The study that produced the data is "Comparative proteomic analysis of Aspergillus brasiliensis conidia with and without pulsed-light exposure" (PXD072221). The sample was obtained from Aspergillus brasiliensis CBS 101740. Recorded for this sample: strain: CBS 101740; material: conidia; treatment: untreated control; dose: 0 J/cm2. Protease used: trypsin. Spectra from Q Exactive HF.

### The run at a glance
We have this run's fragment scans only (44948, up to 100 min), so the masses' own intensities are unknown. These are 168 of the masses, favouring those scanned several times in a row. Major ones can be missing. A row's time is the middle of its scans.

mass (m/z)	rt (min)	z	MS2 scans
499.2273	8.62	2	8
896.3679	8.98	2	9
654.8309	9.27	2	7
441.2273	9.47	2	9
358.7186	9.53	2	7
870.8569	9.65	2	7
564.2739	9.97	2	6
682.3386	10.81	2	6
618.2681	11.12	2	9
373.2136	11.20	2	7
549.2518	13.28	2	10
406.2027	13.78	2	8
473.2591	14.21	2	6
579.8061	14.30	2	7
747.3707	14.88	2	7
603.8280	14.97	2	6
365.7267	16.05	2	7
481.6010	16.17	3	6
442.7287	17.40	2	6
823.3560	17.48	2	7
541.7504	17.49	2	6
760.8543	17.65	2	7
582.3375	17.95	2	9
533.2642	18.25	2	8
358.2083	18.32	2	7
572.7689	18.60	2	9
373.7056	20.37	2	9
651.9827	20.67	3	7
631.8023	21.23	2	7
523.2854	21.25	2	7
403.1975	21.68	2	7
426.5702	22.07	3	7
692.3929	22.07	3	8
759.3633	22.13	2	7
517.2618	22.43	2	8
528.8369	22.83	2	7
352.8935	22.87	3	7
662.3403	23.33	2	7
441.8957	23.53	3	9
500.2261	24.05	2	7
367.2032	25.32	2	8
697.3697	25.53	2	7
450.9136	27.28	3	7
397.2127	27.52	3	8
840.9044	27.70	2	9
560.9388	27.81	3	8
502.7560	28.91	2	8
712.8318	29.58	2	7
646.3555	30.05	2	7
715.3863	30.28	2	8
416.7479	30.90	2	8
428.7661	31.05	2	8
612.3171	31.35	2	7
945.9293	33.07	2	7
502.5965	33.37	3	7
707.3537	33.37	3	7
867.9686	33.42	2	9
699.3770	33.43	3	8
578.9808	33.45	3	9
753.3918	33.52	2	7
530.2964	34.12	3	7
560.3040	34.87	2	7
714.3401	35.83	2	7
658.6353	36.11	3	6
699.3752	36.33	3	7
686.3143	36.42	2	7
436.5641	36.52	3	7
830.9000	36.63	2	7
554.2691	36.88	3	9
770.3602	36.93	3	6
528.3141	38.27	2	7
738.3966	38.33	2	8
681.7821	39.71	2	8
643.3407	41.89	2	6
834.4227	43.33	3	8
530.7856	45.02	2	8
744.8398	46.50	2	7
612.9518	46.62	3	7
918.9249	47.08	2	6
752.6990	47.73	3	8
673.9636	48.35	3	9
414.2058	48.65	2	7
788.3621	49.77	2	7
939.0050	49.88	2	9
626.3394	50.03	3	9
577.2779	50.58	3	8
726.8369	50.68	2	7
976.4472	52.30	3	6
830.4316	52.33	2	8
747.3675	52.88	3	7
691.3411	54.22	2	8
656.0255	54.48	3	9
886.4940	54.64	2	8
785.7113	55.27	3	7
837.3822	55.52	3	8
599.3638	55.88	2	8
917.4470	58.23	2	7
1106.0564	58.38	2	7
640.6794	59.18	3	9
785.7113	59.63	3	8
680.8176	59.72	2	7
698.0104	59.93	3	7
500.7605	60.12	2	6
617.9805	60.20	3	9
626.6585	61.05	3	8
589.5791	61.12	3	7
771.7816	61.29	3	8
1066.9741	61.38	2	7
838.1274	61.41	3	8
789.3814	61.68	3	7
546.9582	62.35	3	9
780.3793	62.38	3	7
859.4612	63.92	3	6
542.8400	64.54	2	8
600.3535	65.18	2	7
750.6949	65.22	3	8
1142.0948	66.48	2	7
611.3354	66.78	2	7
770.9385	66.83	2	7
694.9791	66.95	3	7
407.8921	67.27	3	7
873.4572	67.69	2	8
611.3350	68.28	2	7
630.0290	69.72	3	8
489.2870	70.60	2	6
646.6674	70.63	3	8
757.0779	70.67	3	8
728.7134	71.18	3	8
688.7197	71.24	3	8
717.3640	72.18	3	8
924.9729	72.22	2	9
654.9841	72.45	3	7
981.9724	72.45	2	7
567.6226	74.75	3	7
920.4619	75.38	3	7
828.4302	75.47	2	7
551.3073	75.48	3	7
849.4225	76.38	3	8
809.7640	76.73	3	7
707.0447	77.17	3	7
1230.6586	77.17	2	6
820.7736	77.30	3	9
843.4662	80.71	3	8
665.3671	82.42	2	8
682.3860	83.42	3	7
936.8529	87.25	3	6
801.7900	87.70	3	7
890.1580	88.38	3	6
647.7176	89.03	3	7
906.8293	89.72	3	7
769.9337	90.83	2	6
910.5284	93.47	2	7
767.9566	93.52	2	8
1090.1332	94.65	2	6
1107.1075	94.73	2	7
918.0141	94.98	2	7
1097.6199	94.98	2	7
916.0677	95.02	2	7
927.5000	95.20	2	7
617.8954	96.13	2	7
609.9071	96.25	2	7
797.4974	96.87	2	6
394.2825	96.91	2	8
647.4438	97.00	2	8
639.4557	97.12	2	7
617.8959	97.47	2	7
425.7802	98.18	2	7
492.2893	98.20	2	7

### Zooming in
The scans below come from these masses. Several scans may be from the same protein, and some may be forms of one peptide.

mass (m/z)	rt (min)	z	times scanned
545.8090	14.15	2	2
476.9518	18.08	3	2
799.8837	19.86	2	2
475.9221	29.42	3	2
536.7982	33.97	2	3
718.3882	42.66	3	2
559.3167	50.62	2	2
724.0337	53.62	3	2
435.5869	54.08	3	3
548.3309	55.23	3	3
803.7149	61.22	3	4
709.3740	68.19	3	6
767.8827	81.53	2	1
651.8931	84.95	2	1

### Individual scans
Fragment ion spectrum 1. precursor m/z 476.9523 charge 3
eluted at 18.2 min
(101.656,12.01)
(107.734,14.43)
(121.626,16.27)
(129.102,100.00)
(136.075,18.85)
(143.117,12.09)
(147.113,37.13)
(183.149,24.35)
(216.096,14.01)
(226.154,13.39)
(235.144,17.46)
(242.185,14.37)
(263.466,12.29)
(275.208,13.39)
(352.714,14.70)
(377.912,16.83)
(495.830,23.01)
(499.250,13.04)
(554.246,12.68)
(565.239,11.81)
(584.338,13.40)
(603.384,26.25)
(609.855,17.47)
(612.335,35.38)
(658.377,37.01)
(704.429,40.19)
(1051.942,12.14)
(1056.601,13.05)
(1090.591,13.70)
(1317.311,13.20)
Possible sequences:
* LPKGESITSQLKK: 99%
Ion assignments:
129.102: y1-H2O
147.113: y1
183.149: a2
216.096: internal SQ
226.154: internal PK
242.185: internal LK
275.208: y2
352.714: y6++
499.250: internal PKGES
584.338: a6
603.384: y5
609.855: y11++
612.335: b6
658.377: y12++
704.429: y6

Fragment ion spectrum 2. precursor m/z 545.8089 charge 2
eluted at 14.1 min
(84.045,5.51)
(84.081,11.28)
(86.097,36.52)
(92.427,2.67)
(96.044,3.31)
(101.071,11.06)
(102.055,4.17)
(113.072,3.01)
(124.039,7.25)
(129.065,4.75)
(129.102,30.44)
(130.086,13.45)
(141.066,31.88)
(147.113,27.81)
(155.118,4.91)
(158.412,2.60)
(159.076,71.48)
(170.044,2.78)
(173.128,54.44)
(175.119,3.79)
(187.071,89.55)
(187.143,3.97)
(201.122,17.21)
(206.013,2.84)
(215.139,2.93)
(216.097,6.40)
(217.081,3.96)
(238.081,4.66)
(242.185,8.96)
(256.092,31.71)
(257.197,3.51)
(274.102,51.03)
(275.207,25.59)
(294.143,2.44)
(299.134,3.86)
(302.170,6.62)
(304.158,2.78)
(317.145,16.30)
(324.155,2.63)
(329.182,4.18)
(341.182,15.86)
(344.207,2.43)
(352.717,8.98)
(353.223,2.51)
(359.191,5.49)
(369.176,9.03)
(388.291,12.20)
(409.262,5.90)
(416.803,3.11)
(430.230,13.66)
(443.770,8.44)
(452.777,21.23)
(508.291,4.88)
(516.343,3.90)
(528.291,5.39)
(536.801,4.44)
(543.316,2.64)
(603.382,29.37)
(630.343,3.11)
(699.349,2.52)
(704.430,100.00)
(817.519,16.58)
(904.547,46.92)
Compared with scan 1, this peptide measures about 338.23 Da lighter. The peaks in common include scan 1's y1, y2, y5, y6 and y6++. Shifted by that mass: scan 1's b6 to 274.102 (b3 here).
Possible sequences:
* GESITSQLKK: 99%
Ion assignments:
84.045: imm E-H2O
84.081: imm K-NH3
86.097: imm L/I
101.071: imm Q
102.055: imm E
129.102: y1-H2O
130.086: y1-NH3
147.113: y1
159.076: a2
173.128: internal SI-CO
187.071: b2
187.143: internal IT-CO
201.122: internal SI
215.139: internal IT
216.097: internal SQ
217.081: internal ES
242.185: internal LK
256.092: b3-H2O
257.197: y2-H2O
274.102: b3
275.207: y2
299.134: internal TSQ-H2O
302.170: internal SIT
317.145: internal TSQ
329.182: internal SQL
344.207: y6-NH3++
352.717: y6++
369.176: b4-H2O
388.291: y3
409.262: y7++
430.230: internal ITSQ
443.770: y8-H2O++
452.777: y8++
508.291: y9-H2O++
516.343: y4
536.801: p-H2O++
603.382: y5
704.430: y6
817.519: y7
904.547: y8

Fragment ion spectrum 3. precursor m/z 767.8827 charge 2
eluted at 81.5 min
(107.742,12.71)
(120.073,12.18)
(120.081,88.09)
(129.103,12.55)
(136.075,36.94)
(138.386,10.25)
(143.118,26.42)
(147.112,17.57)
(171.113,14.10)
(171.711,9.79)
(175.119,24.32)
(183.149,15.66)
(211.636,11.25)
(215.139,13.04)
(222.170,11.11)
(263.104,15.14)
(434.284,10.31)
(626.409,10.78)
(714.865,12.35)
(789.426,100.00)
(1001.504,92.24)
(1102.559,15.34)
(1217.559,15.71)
Possible sequences:
* GIFDTPDPFAEVAR: 90%
Ion assignments:
120.081: imm F
143.118: a2
171.113: b2
175.119: y1
263.104: internal FD
789.426: y7
1001.504: y9
1102.559: y10

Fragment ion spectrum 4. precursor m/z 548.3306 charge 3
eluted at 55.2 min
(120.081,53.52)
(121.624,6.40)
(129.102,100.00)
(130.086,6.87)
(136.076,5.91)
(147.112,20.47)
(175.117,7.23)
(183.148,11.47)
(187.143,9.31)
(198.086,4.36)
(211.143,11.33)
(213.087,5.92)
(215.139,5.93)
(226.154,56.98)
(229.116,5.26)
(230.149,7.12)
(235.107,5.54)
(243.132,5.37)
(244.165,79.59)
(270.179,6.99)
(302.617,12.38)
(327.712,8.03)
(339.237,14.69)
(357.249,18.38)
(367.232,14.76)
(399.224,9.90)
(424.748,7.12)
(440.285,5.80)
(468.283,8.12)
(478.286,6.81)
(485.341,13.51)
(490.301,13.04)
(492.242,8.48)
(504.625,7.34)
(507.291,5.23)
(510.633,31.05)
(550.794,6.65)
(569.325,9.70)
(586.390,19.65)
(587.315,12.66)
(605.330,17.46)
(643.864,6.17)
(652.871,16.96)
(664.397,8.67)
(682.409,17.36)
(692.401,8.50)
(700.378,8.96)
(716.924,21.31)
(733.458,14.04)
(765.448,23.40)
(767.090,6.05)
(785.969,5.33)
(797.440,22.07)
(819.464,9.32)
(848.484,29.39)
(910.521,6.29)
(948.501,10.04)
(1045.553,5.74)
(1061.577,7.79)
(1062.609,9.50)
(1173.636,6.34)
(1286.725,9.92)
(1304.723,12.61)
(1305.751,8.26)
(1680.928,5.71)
Possible sequences:
* IPKLETLDFTKLPK: 99%
Ion assignments:
120.081: imm F
129.102: y1-H2O
130.086: y1-NH3
147.112: y1
183.148: a2
187.143: internal TL-CO
211.143: b2
215.139: internal TL
226.154: y2-H2O
229.116: internal LD
230.149: internal TK
243.132: internal LE
244.165: y2
339.237: b3
357.249: y3
367.232: y6++
424.748: y7++
440.285: internal TKLP
468.283: internal PKLE
478.286: y12+++
485.341: y4
490.301: internal FTKL
492.242: internal DFTK
510.633: y13+++
569.325: internal PKLET
586.390: y5
643.864: b11++
652.871: y11++
664.397: b6-H2O
682.409: b6
716.924: y12++
733.458: y6
765.448: y13++
848.484: y7
910.521: b8
1062.609: y9
1173.636: y10-H2O
1286.725: b11

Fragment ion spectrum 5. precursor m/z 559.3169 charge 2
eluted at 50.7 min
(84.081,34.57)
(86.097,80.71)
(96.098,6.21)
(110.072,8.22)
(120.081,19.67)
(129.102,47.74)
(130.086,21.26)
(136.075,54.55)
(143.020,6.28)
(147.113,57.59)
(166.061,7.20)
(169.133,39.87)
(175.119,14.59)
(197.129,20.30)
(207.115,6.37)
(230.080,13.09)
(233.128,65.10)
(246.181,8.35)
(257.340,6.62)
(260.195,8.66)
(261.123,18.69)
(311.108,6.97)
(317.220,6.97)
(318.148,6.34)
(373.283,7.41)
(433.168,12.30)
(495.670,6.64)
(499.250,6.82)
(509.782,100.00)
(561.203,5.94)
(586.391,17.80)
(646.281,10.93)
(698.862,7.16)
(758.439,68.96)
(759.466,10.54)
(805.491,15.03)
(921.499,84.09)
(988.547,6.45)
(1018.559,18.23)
Possible sequences:
* VPYGDVNLLK: 99%
Ion assignments:
84.081: imm K-NH3
86.097: imm L/I
129.102: y1-H2O
130.086: y1-NH3
136.075: imm Y
147.113: y1
169.133: a2
197.129: b2
233.128: internal PY-CO
260.195: y2
261.123: internal PY
373.283: y3
433.168: internal PYGD
509.782: y9++
586.391: y5
646.281: internal PYGDVN
758.439: y7
921.499: y8
1018.559: y9

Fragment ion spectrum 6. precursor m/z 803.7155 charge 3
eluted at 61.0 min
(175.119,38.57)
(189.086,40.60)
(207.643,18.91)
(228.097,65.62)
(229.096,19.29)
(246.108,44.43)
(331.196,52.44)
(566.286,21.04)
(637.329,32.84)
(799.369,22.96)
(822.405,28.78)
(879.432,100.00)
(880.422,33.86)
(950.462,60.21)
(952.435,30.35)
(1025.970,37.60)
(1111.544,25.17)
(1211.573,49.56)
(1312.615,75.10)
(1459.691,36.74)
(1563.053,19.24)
Possible sequences:
* TSGIFGYSHFTGGFAGGQAEYVR: 99%
Ion assignments:
175.119: y1
189.086: b2
228.097: b3-H2O
246.108: b3
566.286: y4
637.329: y5
822.405: y7
879.432: y8
950.462: y9
952.435: y18++
1025.970: y19++
1211.573: y12
1312.615: b13

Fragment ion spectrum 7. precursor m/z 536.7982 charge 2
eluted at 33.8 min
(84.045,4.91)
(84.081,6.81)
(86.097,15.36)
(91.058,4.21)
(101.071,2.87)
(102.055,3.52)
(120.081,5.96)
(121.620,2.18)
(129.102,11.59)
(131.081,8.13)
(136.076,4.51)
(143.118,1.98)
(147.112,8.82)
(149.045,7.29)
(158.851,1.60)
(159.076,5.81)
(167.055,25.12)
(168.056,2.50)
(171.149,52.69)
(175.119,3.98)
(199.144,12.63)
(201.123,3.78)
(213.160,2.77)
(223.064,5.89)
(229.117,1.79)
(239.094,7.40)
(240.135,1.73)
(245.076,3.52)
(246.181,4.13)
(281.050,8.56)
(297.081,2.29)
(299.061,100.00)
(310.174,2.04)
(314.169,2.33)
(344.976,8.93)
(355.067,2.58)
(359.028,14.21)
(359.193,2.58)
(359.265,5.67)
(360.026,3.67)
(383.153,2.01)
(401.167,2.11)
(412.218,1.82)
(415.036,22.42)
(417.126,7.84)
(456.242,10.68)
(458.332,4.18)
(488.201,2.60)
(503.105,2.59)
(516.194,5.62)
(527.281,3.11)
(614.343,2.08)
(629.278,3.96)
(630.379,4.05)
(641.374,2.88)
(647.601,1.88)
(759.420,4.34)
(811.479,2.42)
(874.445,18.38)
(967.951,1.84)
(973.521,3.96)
Possible sequences:
* VVDEGDVLVK: 99%
Ion assignments:
84.045: imm E-H2O
84.081: imm K-NH3
86.097: imm L/I
102.055: imm E
129.102: y1-H2O
147.112: y1
171.149: a2
199.144: b2
246.181: y2
314.169: b3
359.265: y3
401.167: internal VDEG
417.126: internal DEGD
458.332: y4
630.379: y6
759.420: y7
874.445: y8
973.521: y9

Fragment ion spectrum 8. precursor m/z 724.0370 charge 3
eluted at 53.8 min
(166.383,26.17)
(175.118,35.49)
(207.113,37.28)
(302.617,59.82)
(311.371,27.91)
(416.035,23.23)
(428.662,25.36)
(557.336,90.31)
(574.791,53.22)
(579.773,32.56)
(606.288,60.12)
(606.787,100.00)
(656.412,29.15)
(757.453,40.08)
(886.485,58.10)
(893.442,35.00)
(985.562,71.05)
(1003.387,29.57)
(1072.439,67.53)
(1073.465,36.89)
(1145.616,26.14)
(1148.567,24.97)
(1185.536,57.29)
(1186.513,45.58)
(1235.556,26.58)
Possible sequences:
* GDVLGHEFC[Carbamidomethyl]GIVETVGPGAKK: 90%
Ion assignments:
557.336: y6
656.412: y7
757.453: y8
886.485: y9
893.442: y17++
985.562: y10
1072.439: b10
1185.536: b11

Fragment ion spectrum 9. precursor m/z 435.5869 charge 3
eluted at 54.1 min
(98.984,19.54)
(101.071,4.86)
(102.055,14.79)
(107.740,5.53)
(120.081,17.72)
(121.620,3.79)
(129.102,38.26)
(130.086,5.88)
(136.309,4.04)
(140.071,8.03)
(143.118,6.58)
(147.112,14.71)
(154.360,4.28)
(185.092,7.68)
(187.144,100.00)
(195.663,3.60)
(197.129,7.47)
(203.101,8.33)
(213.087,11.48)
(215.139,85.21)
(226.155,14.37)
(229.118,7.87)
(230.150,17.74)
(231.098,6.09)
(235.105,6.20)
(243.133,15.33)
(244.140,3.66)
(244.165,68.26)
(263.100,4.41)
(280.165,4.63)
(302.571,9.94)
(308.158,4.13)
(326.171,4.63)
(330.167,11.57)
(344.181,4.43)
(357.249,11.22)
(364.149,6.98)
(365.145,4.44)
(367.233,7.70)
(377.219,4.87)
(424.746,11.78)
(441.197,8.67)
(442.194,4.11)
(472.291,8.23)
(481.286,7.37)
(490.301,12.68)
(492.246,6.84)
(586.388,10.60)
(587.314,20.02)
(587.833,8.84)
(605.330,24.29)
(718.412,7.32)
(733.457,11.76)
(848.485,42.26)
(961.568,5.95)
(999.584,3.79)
Compared with scan 4, the neutral mass is about 338.23 Da lighter. The peaks in common include that scan's y1, y2, y3, y5, y6, y6++, y7 and y7++. Moved by the same mass: that scan's b6 to 344.181 (b3 here).
Possible sequences:
* LETLDFTKLPK: 99%
Ion assignments:
102.055: imm E
120.081: imm F
129.102: y1-H2O
130.086: y1-NH3
147.112: y1
203.101: internal ET-CO
213.087: internal ET-H2O
215.139: a2
226.155: y2-H2O
229.118: internal LD
230.150: internal TK
231.098: internal ET
235.105: internal DF-CO
243.133: b2
244.165: y2
263.100: internal DF
326.171: b3-H2O
330.167: internal TLD
344.181: b3
357.249: y3
364.149: internal DFT
367.233: y6++
377.219: internal FTK
424.746: y7++
481.286: y8++
490.301: internal FTKL
492.246: internal DFTK
586.388: y5
733.457: y6
848.485: y7
961.568: y8

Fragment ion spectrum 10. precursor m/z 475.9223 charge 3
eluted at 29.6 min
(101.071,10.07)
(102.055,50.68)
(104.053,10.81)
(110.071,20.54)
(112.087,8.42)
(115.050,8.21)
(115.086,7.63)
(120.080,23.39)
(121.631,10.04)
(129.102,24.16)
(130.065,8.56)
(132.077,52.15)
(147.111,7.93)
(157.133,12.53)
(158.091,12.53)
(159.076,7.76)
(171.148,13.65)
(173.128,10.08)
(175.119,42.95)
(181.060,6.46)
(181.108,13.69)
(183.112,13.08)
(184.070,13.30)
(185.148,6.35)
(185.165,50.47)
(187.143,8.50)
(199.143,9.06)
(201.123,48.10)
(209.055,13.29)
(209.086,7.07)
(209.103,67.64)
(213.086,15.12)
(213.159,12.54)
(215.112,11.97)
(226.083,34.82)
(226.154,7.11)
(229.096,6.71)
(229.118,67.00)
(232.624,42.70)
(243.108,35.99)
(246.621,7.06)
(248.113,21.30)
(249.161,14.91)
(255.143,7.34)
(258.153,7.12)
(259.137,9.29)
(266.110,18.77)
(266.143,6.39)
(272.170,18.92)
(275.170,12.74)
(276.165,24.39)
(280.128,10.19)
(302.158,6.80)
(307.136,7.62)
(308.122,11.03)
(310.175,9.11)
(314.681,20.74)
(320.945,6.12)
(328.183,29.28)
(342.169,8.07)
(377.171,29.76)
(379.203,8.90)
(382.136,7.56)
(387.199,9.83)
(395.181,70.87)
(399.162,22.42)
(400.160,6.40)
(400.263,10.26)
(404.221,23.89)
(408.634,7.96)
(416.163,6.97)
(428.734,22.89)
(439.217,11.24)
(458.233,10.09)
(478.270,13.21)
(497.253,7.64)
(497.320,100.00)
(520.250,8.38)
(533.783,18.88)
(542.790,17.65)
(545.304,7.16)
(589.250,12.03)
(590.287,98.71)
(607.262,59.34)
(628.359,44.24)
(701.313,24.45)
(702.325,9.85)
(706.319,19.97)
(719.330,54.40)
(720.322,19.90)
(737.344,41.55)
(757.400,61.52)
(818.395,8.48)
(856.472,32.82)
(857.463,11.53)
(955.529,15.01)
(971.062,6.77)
Possible sequences:
* NQVEVVEMPKPR: 99%
Ion assignments:
101.071: imm Q
102.055: imm E
104.053: imm M
112.087: imm R-NH3
158.091: y1-NH3
175.119: y1
215.112: a2
226.083: b2-NH3
243.108: b2
249.161: y4++
255.143: y2-NH3
272.170: y2
310.175: internal VEV-H2O
314.681: y5++
328.183: internal VEV
342.169: b3
379.203: y6++
400.263: y3
428.734: y7++
478.270: y8++
497.320: y4
533.783: y9-H2O++
542.790: y9++
628.359: y5
757.400: y6
856.472: y7
955.529: y8
Apparently also in the isolation window: HAWPDVEDAQTR (3+, m/z 475.56): b2 209.103, y2 276.165, b3 395.181, y3 404.221, y5 590.287, b5 607.262, y6 719.330, y7 818.395

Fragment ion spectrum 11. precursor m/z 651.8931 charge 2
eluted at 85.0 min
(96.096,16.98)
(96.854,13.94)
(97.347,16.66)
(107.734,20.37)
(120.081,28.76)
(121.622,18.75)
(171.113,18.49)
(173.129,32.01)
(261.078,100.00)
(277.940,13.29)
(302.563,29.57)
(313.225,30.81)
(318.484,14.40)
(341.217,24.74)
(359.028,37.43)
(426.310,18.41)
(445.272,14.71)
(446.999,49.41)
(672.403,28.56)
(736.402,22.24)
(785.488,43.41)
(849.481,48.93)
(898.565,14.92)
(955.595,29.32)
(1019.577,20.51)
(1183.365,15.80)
Possible sequences:
* IGLGILTM[Oxidation]LLSR: 90%
Ion assignments:
171.113: b2
313.225: a4
341.217: b4
672.403: y6-CH4SO
736.402: y6
785.488: y7-CH4SO
849.481: y7
898.565: y8-CH4SO
955.595: y9-CH4SO
1019.577: y9

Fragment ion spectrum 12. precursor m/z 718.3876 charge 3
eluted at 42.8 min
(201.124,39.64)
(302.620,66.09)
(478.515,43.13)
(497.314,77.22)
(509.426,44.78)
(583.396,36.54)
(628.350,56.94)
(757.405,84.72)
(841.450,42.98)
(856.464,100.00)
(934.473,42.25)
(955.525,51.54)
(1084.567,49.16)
Compared with scan 10, this peptide measures about 727.40 Da heavier. Recurring here: scan 10's y4, y5, y6, y7 and y8.
Possible sequences:
* ATIWAGKNQVEVVEMPKPR: 90%
Ion assignments:
497.314: y4
628.350: y5
757.405: y6
841.450: y15++
856.464: y7
934.473: y16++
955.525: y8
1084.567: y9

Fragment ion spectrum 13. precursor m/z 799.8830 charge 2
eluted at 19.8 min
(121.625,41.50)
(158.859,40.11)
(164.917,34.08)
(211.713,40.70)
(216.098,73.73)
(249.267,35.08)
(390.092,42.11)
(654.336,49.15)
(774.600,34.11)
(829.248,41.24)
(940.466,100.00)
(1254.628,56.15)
Possible sequences:
* TNENTVTNAMYGKR: 90%
Ion assignments:
216.098: b2
654.336: y5
940.466: y8
1254.628: y11

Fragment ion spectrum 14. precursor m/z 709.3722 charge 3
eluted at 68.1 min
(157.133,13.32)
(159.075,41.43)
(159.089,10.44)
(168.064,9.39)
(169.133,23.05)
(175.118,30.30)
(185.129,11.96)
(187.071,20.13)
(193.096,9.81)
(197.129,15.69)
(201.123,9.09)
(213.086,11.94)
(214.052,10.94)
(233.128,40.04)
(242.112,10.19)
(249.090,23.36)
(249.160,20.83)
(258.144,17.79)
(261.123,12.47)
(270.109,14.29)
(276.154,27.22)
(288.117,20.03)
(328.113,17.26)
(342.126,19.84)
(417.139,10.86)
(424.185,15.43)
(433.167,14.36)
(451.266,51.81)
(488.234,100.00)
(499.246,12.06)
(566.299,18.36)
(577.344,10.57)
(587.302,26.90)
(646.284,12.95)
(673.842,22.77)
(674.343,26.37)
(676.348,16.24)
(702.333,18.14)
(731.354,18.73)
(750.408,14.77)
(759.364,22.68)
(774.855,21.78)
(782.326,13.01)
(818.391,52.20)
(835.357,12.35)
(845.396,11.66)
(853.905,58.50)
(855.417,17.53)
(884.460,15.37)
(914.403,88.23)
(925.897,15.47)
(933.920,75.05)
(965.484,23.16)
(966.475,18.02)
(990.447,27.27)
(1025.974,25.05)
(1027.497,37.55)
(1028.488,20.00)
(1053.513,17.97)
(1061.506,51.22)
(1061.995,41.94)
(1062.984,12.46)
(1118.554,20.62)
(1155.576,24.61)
Possible sequences:
* VPYGDVNLLKLPDDVPDEK: 90%
Ion assignments:
169.133: a2
197.129: b2
258.144: y2-H2O
276.154: y2
328.113: internal PDD
342.126: internal PDE
488.234: y4
587.302: y5
646.284: internal PYGDVN
676.348: y18+++
702.333: y6
914.403: y8
965.484: y17++
1027.497: y9
1155.576: y10

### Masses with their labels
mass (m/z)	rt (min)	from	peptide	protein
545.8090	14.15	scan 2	GESITSQLKK	Alcohol dehydrogenase-like N-terminal domain-containing protein (A0A1L9UCB3)
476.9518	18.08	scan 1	LPKGESITSQLKK	Alcohol dehydrogenase-like N-terminal domain-containing protein (A0A1L9UCB3)
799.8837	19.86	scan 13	TNENTVTNAMYGKR	Alcohol dehydrogenase-like N-terminal domain-containing protein (A0A1L9UCB3)
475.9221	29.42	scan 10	NQVEVVEMPKPR	Alcohol dehydrogenase-like N-terminal domain-containing protein (A0A1L9UCB3)
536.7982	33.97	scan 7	VVDEGDVLVK	Alcohol dehydrogenase-like N-terminal domain-containing protein (A0A1L9UCB3)
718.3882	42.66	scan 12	ATIWAGKNQVEVVEMPKPR	Alcohol dehydrogenase-like N-terminal domain-containing protein (A0A1L9UCB3)
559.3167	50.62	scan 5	VPYGDVNLLK	Alcohol dehydrogenase-like N-terminal domain-containing protein (A0A1L9UCB3)
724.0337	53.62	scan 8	GDVLGHEFC[Carbamidomethyl]GIVETVGPGAKK	Alcohol dehydrogenase-like N-terminal domain-containing protein (A0A1L9UCB3)
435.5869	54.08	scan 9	LETLDFTKLPK	Alcohol dehydrogenase-like N-terminal domain-containing protein (A0A1L9UCB3)
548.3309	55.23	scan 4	IPKLETLDFTKLPK	Alcohol dehydrogenase-like N-terminal domain-containing protein (A0A1L9UCB3)
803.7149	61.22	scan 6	TSGIFGYSHFTGGFAGGQAEYVR	Alcohol dehydrogenase-like N-terminal domain-containing protein (A0A1L9UCB3)
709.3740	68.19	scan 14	VPYGDVNLLKLPDDVPDEK	Alcohol dehydrogenase-like N-terminal domain-containing protein (A0A1L9UCB3)
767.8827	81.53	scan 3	GIFDTPDPFAEVAR	mRNA decay factor PAT1 domain-containing protein (A0A1L9V007)
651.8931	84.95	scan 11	IGLGILTM[Oxidation]LLSR	mRNA decay factor PAT1 domain-containing protein (A0A1L9V007)

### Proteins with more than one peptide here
- Scans 1, 2, 4, 5, 6, 7, 8, 9, 10, 12, 13 and 14: 12 peptides of Alcohol dehydrogenase-like N-terminal domain-containing protein (ASPBRDRAFT_45633, A0A1L9UCB3). These scans cover residues 43-71, 95-115, 147-202 and 271-294 of its 447 residues.
- Scans 3 and 11: 2 peptides of mRNA decay factor PAT1 domain-containing protein (ASPBRDRAFT_190467, A0A1L9V007). These scans cover residues 22-35 and 718-729 of its 842 residues.